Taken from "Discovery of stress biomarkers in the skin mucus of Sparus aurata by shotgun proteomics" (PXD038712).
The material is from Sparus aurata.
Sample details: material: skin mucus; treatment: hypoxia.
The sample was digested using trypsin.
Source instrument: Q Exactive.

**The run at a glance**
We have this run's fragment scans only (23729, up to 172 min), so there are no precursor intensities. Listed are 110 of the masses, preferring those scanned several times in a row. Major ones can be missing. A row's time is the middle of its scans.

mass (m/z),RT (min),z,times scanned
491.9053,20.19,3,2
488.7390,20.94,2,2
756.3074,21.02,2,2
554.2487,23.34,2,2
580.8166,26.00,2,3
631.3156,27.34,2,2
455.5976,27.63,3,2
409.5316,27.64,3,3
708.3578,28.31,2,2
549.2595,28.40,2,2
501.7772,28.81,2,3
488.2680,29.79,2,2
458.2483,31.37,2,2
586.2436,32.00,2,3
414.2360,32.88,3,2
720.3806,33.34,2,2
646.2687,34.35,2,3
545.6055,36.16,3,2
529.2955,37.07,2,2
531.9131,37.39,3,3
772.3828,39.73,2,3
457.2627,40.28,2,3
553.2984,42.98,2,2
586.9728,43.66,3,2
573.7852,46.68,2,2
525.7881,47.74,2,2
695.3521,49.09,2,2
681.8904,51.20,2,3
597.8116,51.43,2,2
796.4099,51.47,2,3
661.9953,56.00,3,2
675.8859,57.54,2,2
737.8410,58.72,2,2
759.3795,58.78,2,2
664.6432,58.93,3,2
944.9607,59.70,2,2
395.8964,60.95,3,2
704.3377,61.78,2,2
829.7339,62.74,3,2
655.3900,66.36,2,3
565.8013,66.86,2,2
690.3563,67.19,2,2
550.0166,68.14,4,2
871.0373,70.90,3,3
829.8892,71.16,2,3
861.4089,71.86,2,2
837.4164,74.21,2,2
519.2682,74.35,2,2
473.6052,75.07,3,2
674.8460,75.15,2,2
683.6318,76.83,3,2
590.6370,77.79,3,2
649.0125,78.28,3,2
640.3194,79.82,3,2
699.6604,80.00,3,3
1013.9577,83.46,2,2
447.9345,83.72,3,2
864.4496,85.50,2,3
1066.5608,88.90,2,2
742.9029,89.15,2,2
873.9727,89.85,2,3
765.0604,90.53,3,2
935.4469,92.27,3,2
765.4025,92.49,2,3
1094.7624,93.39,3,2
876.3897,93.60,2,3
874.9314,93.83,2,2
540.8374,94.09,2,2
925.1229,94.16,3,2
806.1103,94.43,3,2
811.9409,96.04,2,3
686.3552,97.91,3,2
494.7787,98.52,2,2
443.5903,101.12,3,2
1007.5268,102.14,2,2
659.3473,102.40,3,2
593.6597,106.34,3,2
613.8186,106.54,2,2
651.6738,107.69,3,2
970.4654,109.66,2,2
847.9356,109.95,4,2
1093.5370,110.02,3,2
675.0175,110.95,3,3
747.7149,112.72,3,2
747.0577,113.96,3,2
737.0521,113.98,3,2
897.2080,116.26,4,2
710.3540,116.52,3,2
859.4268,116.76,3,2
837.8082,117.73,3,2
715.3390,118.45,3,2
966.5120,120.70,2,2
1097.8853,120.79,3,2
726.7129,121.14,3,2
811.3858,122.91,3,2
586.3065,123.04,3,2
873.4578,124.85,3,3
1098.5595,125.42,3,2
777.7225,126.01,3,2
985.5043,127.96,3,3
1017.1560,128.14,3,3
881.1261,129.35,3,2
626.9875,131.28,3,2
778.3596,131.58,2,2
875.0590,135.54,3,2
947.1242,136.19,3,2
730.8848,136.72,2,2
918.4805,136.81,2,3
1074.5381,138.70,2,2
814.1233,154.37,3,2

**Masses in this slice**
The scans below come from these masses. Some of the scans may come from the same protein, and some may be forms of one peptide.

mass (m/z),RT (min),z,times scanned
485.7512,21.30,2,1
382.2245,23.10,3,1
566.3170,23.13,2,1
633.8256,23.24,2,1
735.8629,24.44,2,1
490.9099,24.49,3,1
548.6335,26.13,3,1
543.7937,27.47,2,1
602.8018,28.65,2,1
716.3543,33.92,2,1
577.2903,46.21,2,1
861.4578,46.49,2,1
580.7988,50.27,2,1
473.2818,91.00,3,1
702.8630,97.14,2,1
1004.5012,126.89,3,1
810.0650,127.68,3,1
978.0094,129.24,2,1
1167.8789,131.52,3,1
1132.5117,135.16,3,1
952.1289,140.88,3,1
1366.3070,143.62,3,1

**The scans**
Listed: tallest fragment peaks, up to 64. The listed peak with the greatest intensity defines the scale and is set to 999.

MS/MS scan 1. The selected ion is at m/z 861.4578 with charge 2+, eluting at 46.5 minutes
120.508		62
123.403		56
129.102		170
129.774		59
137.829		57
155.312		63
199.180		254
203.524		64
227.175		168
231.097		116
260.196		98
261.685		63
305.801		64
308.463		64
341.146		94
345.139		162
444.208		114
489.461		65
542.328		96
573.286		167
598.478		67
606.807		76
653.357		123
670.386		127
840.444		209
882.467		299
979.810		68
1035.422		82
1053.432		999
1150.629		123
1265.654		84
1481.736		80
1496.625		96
Best hit: KLSEDGPIPDQPNAIK
P(correct): 90%
Source protein: Envoplakin a (evpla, A0A671YGU6)
What each peak is: 882.47: y8; 840.44: b8; 129.10: y1-H2O; 573.29: b5; 670.39: y6; 653.36: y6-NH3; 260.20: y2; 542.33: y5; 341.15: int(PDQ)

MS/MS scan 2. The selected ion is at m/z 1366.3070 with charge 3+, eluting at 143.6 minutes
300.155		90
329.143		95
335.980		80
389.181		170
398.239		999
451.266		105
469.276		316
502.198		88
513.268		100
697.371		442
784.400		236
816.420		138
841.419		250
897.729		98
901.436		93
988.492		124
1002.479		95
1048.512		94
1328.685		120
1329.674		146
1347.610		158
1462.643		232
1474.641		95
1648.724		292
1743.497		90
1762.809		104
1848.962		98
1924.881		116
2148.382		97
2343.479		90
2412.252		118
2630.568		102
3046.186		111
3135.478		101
Best hit: ALDVNPYQTNLVASGGNESEIYIWDMNNFGSPMAPGPK
P(correct): 90%
Source protein: Protein transport protein Sec31A (SEC31A, A0A671WPR0)
What each peak is: 398.24: y4; 697.37: y7; 469.28: y5; 1648.72: y15; 841.42: y9; 784.40: y8; 1462.64: y14; 389.18: int(PYQ); 1347.61: y13; 988.49: y10; 1328.69: b12; 1924.88: y17; 513.27: b5; 329.14: int(DVN); 1002.48: b9; 901.44: b8; 300.16: b3

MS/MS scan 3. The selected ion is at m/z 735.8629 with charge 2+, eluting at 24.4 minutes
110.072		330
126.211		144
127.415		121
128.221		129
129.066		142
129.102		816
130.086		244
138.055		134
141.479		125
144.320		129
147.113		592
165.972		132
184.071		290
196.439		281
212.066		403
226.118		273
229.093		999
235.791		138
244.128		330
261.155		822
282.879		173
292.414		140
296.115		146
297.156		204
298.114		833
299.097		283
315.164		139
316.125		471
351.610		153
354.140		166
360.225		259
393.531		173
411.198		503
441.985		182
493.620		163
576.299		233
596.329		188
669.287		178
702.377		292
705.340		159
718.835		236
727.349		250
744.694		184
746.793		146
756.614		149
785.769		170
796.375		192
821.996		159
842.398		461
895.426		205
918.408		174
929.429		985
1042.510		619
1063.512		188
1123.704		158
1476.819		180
Best hit: NNSLLSHESEVNK
P(correct): 99%
Source protein: Envoplakin a (evpla, A0A671YGU6)
What each peak is: 229.09: b2; 929.43: y8; 298.11: b3-H2O; 261.16: y2; 129.10: y1-H2O; 1042.51: y9; 147.11: y1; 411.20: b4-H2O; 316.13: b3; 842.40: y7; 212.07: b2-NH3; 244.13: y2-NH3; 110.07: Imm-H; 299.10: b3-NH3; 360.23: y3; 727.35: precursor-NH3(2+); 130.09: y1-NH3; 576.30: y5; 895.43: b8; 297.16: int(NSL-H2O); 354.14: int(SHE); 705.34: y6; 315.16: int(NSL)

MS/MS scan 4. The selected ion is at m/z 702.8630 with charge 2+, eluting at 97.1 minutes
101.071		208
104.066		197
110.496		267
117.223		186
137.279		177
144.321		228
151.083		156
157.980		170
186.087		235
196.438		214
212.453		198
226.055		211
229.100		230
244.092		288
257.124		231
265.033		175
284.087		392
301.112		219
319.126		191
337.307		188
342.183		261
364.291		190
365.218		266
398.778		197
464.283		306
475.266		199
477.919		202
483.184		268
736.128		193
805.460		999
Best hit: EAGQDVPMIVFAK
P(correct): 90%
Source protein: Uroporphyrinogen decarboxylase (UROD, A0A671WWX7)
What each peak is: 805.46: y7; 464.28: y4; 483.18: b5-H2O; 365.22: y3; 342.18: int(PMI); 257.12: int(AGQ); 301.11: int(GQD); 101.07: Imm-Q

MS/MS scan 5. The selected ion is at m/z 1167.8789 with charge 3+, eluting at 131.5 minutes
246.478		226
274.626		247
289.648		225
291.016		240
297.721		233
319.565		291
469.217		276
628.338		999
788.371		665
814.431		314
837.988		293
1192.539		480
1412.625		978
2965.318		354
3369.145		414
Best hit: KLSQDLETTEQLC[Carbamidomethyl]SSLQQGYQEFC[Carbamidomethyl]PDIQR
P(correct): 60%
Source protein: Envoplakin a (evpla, A0A671YGU6), if the peptide is right
What each peak is: 628.34: y5; 1412.63: y11; 788.37: y6; 1192.54: y9; 814.43: b7

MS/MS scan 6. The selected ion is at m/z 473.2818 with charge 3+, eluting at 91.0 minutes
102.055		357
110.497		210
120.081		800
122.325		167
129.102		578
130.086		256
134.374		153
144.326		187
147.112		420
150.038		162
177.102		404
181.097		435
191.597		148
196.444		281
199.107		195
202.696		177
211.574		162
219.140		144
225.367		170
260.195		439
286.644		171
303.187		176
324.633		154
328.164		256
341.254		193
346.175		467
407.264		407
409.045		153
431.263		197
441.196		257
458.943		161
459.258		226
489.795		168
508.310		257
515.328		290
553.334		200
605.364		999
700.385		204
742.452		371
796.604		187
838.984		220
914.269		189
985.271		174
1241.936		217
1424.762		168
Best hit: KLVETELPTFLK
P(correct): 99%
Source protein: Protein S100-A1-like (LOC115566668, A0A671W834)
What each peak is: 605.36: y5; 120.08: Imm-F; 129.10: y1-H2O; 346.18: int(PTF); 260.20: y2; 147.11: y1; 407.26: y3; 102.06: Imm-E; 508.31: y4; 130.09: y1-NH3; 328.16: int(PTF-H2O); 459.26: int(LPTF); 700.39: b6; 553.33: b5-H2O; 341.25: b3; 303.19: y5(2+)

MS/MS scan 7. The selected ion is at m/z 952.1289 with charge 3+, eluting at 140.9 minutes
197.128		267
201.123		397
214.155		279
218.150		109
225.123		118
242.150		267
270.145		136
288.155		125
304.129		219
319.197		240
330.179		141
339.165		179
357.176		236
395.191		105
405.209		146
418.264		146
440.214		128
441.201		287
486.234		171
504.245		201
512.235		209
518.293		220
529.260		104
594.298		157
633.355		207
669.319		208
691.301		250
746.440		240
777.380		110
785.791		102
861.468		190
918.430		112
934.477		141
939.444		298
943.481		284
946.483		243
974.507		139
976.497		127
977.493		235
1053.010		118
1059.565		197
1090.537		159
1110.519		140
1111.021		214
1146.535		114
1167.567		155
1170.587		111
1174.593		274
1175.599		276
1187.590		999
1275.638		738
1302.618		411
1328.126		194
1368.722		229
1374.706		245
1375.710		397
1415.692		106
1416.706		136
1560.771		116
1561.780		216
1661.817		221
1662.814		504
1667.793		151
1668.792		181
Best hit: unassigned

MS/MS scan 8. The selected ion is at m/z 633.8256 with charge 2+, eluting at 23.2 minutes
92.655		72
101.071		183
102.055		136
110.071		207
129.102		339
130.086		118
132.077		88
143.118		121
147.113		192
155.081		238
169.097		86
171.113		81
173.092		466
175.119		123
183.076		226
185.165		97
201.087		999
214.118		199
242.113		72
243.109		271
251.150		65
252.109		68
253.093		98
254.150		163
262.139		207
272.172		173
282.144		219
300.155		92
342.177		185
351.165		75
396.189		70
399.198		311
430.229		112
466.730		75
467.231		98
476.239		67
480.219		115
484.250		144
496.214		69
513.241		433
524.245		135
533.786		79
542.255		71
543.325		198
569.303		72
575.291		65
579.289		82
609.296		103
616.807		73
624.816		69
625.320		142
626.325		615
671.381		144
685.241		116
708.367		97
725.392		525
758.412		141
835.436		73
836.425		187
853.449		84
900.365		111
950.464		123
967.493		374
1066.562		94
Best hit: EAVNQVLNHDK
P(correct): 99%
Source protein: Receptor expression-enhancing protein (zgc:101744, A0A671VCX6)
What each peak is: 201.09: b2; 626.33: y5; 725.39: y6; 173.09: a2; 513.24: y4; 967.49: y8; 129.10: y1-H2O; 399.20: y3; 243.11: int(NQ); 183.08: b2-H2O; 282.14: b3-H2O; 110.07: Imm-H; 262.14: y2; 214.12: int(VN); 147.11: y1; 836.43: y7-NH3; 342.18: int(VNQ); 101.07: Imm-Q; 484.25: y8(2+); 102.06: a1; 524.25: b5-H2O; 950.46: y8-NH3; 143.12: int(AV-CO); 130.09: y1-NH3; 480.22: int(LNHD); 609.30: y5-NH3; 253.09: int(HD); 708.37: y6-NH3; 1066.56: y9; 300.16: b3; 853.45: y7; 171.11: int(AV); 533.79: y9(2+); 835.44: y7-H2O; 569.30: y10(2+); 542.26: b5; 396.19: b4-H2O; 624.82: precursor-H2O(2+); 496.21: y4-NH3; 252.11: int(NH)
Likely interfering peptide: KSPGDADGGDPGSSQGTLPR, 3+, precursor 633.63. Ions: 175.12: y1; 272.17: y2; 543.33: y5; 671.38: y6; 758.41: y7; 900.37: b10

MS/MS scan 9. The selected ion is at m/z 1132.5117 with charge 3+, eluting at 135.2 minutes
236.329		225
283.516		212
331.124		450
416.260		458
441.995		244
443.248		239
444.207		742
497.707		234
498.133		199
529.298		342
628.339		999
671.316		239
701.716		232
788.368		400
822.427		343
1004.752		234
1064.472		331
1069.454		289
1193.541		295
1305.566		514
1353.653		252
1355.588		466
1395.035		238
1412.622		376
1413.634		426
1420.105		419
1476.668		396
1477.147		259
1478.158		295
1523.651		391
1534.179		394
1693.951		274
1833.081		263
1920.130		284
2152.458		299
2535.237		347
Best hit: LSQDLETTEQLC[Carbamidomethyl]SSLQQGYQEFC[Carbamidomethyl]PDIQR + a sodium ion in place of a proton (+21.982 Da) (site open)
P(correct): 40%
Source protein: Envoplakin a (evpla, A0A671YGU6), if the peptide is right
What each peak is: 628.34: y5; 444.21: b4; 1355.59: y10; 416.26: y3; 331.12: int(SQD); 1413.63: y11 13C; 1420.11: y23(2+); 788.37: y6; 1476.67: y24(2+); 1534.18: y25(2+); 1523.65: y12-NH3; 1412.62: y11; 1064.47: y8

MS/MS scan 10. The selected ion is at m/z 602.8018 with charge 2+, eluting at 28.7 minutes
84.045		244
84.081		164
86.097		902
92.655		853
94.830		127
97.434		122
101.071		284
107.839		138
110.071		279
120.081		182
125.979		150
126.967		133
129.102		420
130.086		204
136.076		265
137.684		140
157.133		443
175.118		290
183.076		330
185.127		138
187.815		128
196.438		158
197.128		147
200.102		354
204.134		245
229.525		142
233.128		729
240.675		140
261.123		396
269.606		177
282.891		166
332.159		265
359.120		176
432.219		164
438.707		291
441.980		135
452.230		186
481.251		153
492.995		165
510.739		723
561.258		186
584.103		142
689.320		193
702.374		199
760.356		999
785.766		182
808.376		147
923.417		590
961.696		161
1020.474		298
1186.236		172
Best hit: LAPYAQEAGER
P(correct): 99%
Source protein: Apolipoprotein Ea (A0A671Z2J6)
What each peak is: 760.36: y7; 86.10: Imm-L/I; 510.74: y9(2+); 923.42: y8; 157.13: a2; 1020.47: y9; 175.12: y1; 101.07: Imm-Q; 332.16: int(APY); 136.08: Imm-Y; 84.05: Imm-E-H2O; 689.32: y6; 561.26: y5; 432.22: y4; 185.13: b2

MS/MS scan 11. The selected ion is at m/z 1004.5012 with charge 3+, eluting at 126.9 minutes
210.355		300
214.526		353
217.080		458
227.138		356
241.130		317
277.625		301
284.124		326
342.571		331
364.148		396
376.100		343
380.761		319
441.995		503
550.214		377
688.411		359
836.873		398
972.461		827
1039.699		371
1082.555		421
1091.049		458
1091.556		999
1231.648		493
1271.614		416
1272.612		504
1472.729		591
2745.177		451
Best hit: FDTADPALPAASQAALSLEAVAYHSPNQR
P(correct): 60%
Source protein: Complement component 5 (c5, A0A671TKG8), if the peptide is right
What each peak is: 1091.56: y21(2+) 13C; 972.46: y8; 1272.61: y11 13C; 1231.65: y24(2+); 1091.05: y21(2+); 1082.56: y21-NH3(2+); 1271.61: y11; 364.15: b3; 550.21: b5; 284.12: int(ADP)

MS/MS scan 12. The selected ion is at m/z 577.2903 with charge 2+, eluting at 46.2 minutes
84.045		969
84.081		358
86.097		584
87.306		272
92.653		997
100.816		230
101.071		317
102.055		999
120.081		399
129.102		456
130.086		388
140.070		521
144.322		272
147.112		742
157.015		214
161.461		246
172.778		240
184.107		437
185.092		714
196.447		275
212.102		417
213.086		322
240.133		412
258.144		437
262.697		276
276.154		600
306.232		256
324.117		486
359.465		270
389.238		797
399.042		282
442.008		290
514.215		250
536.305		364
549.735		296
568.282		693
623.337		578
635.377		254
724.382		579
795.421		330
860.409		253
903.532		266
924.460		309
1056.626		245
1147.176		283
Best hit: QTEATSFLEK
P(correct): 99%
Source protein: Proteasome subunit alpha type (LOC115573545, A0A671VIW7)
What each peak is: 102.06: Imm-E; 84.05: Imm-E-H2O; 389.24: y3; 147.11: y1; 568.28: precursor-H2O(2+); 276.15: y2; 86.10: Imm-L/I; 724.38: y6; 623.34: y5; 129.10: y1-H2O; 258.14: y2-H2O; 212.10: b2-H2O; 120.08: Imm-F; 130.09: y1-NH3; 536.31: y4; 84.08: Imm-K-NH3; 795.42: y7; 213.09: b2-NH3; 101.07: a1; 924.46: y8; 860.41: b8-H2O; 514.22: b5-NH3

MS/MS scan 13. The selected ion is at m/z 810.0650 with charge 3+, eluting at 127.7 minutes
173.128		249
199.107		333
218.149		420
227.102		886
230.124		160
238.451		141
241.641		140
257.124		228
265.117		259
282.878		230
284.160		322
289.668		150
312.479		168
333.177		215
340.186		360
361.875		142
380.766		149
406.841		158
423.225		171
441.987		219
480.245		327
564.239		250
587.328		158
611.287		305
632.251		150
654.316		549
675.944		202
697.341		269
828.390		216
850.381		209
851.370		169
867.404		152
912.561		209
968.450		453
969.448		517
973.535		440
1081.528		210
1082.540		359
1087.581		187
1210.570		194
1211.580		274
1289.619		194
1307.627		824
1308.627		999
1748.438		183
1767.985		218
Best hit: GSQ[Deamidated]QYRSLTVPELTQQMFDAK
P(correct): 50%
Close rivals: GSQQ[Deamidated]YRSLTVPELTQQMFDAK (25%); GSQQYRSLTVPELTQQMFDAK via the M+1 peak (10%)
Deamidation and a 13C precursor both add about 1 Da.
Source protein: Tubulin beta chain (A0A671YHJ9)
What each peak is (top candidate): 1308.63: y11 13C; 1307.63: y11; 654.32: y11(2+); 969.45: y8 13C; 968.45: y8; 218.15: y2; 340.19: int(PEL); 480.25: y4; 611.29: y5; 1211.58: y10 13C; 333.18: y3; 1081.53: y9; 850.38: y7-NH3; 1289.62: y11-H2O; 1210.57: y10; 867.40: y7

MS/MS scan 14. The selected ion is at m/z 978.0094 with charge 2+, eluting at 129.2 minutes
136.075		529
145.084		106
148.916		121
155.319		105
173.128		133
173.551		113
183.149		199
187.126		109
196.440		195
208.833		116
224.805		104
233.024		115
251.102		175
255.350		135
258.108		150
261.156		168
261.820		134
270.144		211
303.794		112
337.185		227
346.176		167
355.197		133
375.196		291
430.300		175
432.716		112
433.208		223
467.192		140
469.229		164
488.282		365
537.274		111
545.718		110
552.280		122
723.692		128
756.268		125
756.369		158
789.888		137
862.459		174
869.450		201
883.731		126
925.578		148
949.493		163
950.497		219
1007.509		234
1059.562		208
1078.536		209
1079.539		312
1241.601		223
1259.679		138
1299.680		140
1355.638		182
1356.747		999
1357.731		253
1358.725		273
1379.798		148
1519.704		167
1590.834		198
Best hit: YSLSFPSIGQC[Carbamidomethyl]IIINNK via the M+1 peak
P(correct): 99%
Source protein: Caspase-3 (CASP3, A0A671YFG9)
What each peak is: 136.08: Imm-Y; 488.28: y4; 375.20: y3; 433.21: b4-H2O; 1059.56: y9; 1590.83: y14; 251.10: b2; 261.16: y2; 346.18: b3-H2O; 1259.68: y11; 355.20: int(PSIG)

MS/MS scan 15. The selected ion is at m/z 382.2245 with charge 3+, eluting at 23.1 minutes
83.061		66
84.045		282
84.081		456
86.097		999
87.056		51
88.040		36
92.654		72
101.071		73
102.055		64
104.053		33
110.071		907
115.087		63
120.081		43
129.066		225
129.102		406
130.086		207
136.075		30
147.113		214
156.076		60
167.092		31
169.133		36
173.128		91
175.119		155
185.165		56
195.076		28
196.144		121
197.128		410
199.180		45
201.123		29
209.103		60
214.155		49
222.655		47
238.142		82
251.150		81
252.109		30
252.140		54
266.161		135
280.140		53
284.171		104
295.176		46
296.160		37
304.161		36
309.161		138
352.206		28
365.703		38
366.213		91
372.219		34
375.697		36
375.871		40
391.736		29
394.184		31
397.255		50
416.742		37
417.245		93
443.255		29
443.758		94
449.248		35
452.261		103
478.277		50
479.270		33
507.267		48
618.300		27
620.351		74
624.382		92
Best hit: QIAAHNILHK
P(correct): 99%
Source protein: Envoplakin a (evpla, A0A671YGU6)
What each peak is: 86.10: Imm-L/I; 110.07: Imm-H; 84.08: Imm-K-NH3; 129.10: y1-H2O; 84.05: Imm-Q-NH3; 147.11: y1; 130.09: y1-NH3; 309.16: b6-H2O(2+); 266.16: y2-H2O; 284.17: y2; 452.26: y8(2+); 624.38: y5; 366.21: b4-H2O; 251.15: int(LH); 101.07: a1; 209.10: int(AH); 252.14: b5-H2O(2+); 280.14: int(AAH); 87.06: Imm-N; 397.26: y3; 478.28: int(HNIL); 214.16: a2; 295.18: b3-H2O; 365.70: b7-H2O(2+); 296.16: b3-NH3; 416.74: y7(2+); 394.18: int(AAHN); 252.11: int(HN); 618.30: b6-NH3

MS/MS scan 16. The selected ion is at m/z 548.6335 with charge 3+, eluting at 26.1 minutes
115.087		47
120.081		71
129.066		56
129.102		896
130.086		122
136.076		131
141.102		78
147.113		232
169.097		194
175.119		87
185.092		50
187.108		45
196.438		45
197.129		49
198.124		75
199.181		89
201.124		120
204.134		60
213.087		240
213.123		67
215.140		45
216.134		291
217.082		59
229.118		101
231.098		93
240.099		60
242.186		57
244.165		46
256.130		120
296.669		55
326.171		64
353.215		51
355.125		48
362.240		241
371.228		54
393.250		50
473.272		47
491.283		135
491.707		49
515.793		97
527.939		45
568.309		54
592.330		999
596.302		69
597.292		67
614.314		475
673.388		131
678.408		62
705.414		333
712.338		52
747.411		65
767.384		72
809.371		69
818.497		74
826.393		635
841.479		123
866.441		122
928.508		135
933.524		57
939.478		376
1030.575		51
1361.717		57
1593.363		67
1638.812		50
Best hit: KIEQDPDLITESKK
P(correct): 99%
Source protein: Envoplakin a (evpla, A0A671YGU6)
What each peak is: 592.33: y5; 129.10: y1-H2O; 826.39: b7; 614.31: b5; 939.48: b8; 705.41: y6; 216.13: int(SK); 362.24: y3; 213.09: int(DP); 147.11: y1; 491.28: y4; 130.09: y1-NH3; 201.12: int(DL-CO); 229.12: int(DL); 515.79: y9(2+); 231.10: int(TE); 198.12: int(SK-H2O); 818.50: y7; 809.37: b7-NH3; 596.30: b5-H2O; 597.29: b5-NH3; 326.17: int(PDL); 217.08: int(ES); 242.19: b2; 933.52: y8; 296.67: y5(2+); 371.23: b3; 568.31: b10-H2O(2+); 1030.58: y9; 185.09: int(DP-CO); 197.13: int(IT-H2O); 473.27: y4-H2O; 215.14: int(IT)

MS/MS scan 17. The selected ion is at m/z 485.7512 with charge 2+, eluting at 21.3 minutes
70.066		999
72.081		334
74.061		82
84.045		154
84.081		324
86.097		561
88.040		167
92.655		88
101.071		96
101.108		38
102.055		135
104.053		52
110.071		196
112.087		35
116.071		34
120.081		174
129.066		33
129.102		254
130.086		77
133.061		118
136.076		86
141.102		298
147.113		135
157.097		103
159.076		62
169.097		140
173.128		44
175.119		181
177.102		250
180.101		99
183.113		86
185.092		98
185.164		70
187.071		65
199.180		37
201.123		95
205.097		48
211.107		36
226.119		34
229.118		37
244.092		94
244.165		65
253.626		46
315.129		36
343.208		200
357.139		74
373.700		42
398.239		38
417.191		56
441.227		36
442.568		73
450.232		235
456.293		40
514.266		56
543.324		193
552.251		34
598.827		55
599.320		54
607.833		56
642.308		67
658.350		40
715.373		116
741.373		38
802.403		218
Best hit: APSGDSLPAR
P(correct): 99%
Source protein: AP-1 complex subunit gamma (AP1G2, A0A671XF13)
What each peak is: 70.07: Imm-P; 86.10: Imm-L/I; 141.10: a2; 450.23: y9(2+); 802.40: y8; 343.21: y3; 543.32: y5; 175.12: y1; 88.04: Imm-D; 169.10: b2; 715.37: y7; 157.10: int(PS-CO); 185.09: int(PS); 201.12: int(SL); 183.11: int(SL-H2O); 357.14: int(PSGD); 173.13: int(SL-CO); 658.35: y6; 456.29: y4; 441.23: y9-H2O(2+); 112.09: Imm-R-NH3

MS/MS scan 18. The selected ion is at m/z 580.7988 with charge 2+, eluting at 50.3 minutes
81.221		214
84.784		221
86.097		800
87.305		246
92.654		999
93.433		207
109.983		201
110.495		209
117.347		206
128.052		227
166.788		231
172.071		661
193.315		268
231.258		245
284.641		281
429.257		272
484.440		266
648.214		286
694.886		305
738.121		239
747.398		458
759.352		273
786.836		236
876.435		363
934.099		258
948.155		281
Best hit: GNLETELTQR
P(correct): 90%
Source protein: Sodium/potassium-transporting ATPase subunit beta (ATP1B1, A0A671UZW6)
What each peak is: 86.10: Imm-L/I; 172.07: b2; 747.40: y6; 876.44: y7

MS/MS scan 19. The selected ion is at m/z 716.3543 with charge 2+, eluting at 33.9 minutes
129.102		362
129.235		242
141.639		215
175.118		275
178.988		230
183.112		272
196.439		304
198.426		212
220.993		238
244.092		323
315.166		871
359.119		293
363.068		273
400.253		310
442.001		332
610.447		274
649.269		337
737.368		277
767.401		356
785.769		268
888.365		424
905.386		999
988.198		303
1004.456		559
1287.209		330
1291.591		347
Best hit: LSNLVQQQAC[Carbamidomethyl]DR
P(correct): 90%
Source protein: Dedicator of cytokinesis 5 (DOCK5, A0A671X2U2)
What each peak is: 905.39: y7; 315.17: b3; 1004.46: y8; 888.37: y7-NH3; 649.27: y5; 175.12: y1; 183.11: b2-H2O

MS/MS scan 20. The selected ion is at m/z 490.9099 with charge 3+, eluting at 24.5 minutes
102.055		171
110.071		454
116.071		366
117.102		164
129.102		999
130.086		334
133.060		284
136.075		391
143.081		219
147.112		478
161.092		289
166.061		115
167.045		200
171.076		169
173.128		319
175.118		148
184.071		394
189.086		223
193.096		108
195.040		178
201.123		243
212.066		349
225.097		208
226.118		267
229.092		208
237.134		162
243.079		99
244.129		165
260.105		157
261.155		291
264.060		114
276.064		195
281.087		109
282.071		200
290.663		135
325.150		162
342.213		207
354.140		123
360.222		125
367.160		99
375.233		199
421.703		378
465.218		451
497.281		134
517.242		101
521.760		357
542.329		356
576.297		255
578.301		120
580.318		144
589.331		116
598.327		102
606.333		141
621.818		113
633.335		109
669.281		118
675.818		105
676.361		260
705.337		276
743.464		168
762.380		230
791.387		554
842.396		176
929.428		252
The same neutral mass as scan 3, at another charge and at about the same time. Recurring here: that scan's b2, y1, y2, y3, y5, y6, y7 and y8.
Best hit: NNSLLSHESEVNK
P(correct): 99%
Source protein: Envoplakin a (evpla, A0A671YGU6)
What each peak is: 129.10: y1-H2O; 147.11: y1; 110.07: Imm-H; 465.22: y8(2+); 421.70: y7(2+); 521.76: y9(2+); 212.07: b2-NH3; 130.09: y1-NH3; 261.16: y2; 705.34: y6; 576.30: y5; 929.43: y8; 229.09: b2; 342.21: y3-H2O; 842.40: y7; 102.06: Imm-E; 244.13: y2-NH3; 360.22: y3; 354.14: int(SHE); 578.30: y10(2+); 621.82: y11(2+)
Likely interfering peptide: RKPDTIEVQQMK, 3+, precursor 491.60. Ions: 497.28: b4; 598.33: b5; 633.34: y5; 762.38: y6

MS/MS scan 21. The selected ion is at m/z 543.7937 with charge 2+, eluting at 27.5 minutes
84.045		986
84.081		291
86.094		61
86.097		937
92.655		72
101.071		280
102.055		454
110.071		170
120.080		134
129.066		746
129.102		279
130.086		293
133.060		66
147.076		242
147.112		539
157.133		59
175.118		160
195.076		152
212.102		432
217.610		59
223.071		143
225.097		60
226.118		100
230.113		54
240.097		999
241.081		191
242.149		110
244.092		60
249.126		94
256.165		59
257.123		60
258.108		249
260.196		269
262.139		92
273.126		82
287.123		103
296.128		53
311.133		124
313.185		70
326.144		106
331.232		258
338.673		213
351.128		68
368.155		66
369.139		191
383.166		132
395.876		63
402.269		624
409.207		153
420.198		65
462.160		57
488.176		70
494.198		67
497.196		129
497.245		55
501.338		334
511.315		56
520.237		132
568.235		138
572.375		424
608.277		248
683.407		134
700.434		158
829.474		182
Best hit: EQEQAVAALK
P(correct): 99%
Source protein: Envoplakin a (evpla, A0A671YGU6)
What each peak is: 240.10: b2-H2O; 84.05: Imm-E-H2O; 86.10: Imm-L/I; 402.27: y4; 147.11: y1; 102.06: a1; 572.38: y6; 501.34: y5; 130.09: y1-NH3; 84.08: Imm-K-NH3; 101.07: Imm-Q; 129.10: y1-H2O; 260.20: y2; 331.23: y3; 258.11: b2; 241.08: b2-NH3; 369.14: b3-H2O; 829.47: y8; 700.43: y7; 568.24: b5-H2O; 683.41: y7-NH3; 497.20: b4-H2O; 242.15: int(AVA); 313.19: int(AVAA); 256.17: int(AAL); 230.11: a2
Likely interfering peptide: TSHGPQIDQQQFDK, 3+, precursor 543.59. Ions: 262.14: y2; 326.14: b3; 383.17: b4; 409.21: y3; 608.28: b6

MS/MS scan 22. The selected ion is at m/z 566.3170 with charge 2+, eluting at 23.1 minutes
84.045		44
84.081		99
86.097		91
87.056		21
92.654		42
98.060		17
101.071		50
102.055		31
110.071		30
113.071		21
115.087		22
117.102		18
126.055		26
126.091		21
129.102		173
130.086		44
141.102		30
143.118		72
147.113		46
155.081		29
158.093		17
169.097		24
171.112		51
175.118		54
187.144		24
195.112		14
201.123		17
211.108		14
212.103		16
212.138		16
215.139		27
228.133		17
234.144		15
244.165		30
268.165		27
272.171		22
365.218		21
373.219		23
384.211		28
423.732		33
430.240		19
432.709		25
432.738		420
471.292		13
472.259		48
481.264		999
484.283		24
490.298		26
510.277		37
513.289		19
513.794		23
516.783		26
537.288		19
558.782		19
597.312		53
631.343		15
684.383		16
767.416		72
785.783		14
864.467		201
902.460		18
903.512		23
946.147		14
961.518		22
Best hit: VAPPGLSHTPR
P(correct): 99%
Source protein: Sodium/potassium-transporting ATPase subunit beta (ATP1B1, A0A671UZW6)
What each peak is: 481.26: y9(2+); 432.74: y8(2+); 864.47: y8; 86.10: Imm-L/I; 767.42: y7; 143.12: a2; 175.12: y1; 597.31: y5; 171.11: b2; 472.26: y9-H2O(2+); 510.28: y4; 423.73: y8-H2O(2+); 141.10: int(AP-CO); 110.07: Imm-H; 155.08: int(PG); 384.21: y7(2+); 268.17: b3; 516.78: y10(2+); 169.10: int(AP); 373.22: y3; 272.17: y2; 961.52: y9; 365.22: b4; 158.09: y1-NH3; 201.12: int(LS); 195.11: int(PP)

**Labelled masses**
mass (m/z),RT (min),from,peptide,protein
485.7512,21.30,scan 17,APSGDSLPAR,AP1G2
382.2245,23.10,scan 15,QIAAHNILHK,evpla
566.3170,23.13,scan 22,VAPPGLSHTPR,ATP1B1
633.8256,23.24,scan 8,EAVNQVLNHDK,Receptor expression-enhancing protein (A0A671VCX6)
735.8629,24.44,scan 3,NNSLLSHESEVNK,evpla
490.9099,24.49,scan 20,NNSLLSHESEVNK,evpla
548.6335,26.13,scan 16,KIEQDPDLITESKK,evpla
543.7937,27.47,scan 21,EQEQAVAALK,evpla
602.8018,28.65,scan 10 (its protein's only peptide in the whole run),LAPYAQEAGER,Apolipoprotein Ea (A0A671Z2J6) (rests on one peptide)
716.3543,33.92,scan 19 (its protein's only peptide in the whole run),LSNLVQQQAC[Carbamidomethyl]DR,DOCK5 (rests on one peptide)
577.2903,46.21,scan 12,QTEATSFLEK,Proteasome subunit alpha type (A0A671VIW7)
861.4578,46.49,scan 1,KLSEDGPIPDQPNAIK,evpla
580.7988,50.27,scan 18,GNLETELTQR,ATP1B1
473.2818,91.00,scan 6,KLVETELPTFLK,Protein S100-A1-like (A0A671W834)
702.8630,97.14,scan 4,EAGQDVPMIVFAK,UROD
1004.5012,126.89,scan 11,FDTADPALPAASQAALSLEAVAYHSPNQR (uncertain),"Complement component 5 (A0A671TKG8), if the peptide is right"
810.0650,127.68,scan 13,GSQ[Deamidated]QYRSLTVPELTQQMFDAK (uncertain),Tubulin beta chain (A0A671YHJ9)
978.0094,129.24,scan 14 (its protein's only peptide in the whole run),YSLSFPSIGQC[Carbamidomethyl]IIINNK via the M+1 peak,CASP3 (rests on one peptide)
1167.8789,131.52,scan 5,KLSQDLETTEQLC[Carbamidomethyl]SSLQQGYQEFC[Carbamidomethyl]PDIQR (uncertain),"evpla, if the peptide is right"
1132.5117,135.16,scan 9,"LSQDLETTEQLC[Carbamidomethyl]SSLQQGYQEFC[Carbamidomethyl]PDIQR, carrying a sodium ion in place of a proton (+21.982 Da) at an undetermined site (only a guess)","evpla, if the peptide is right"
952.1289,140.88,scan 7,unlabelled,-
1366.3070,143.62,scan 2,ALDVNPYQTNLVASGGNESEIYIWDMNNFGSPMAPGPK,SEC31A

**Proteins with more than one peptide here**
- Scans 1, 3, 15, 16, 20 and 21: 5 peptides of Envoplakin a (evpla, A0A671YGU6). These scans cover residues 162-171, 260-272, 547-556, 630-645 and 1114-1127 of its 1991 residues. Scans 5 and 9 may belong here too.
- Scans 18 and 22: 2 peptides of Sodium/potassium-transporting ATPase subunit beta (ATP1B1, A0A671UZW6). These scans cover residues 71-81 and 136-145 of its 301 residues.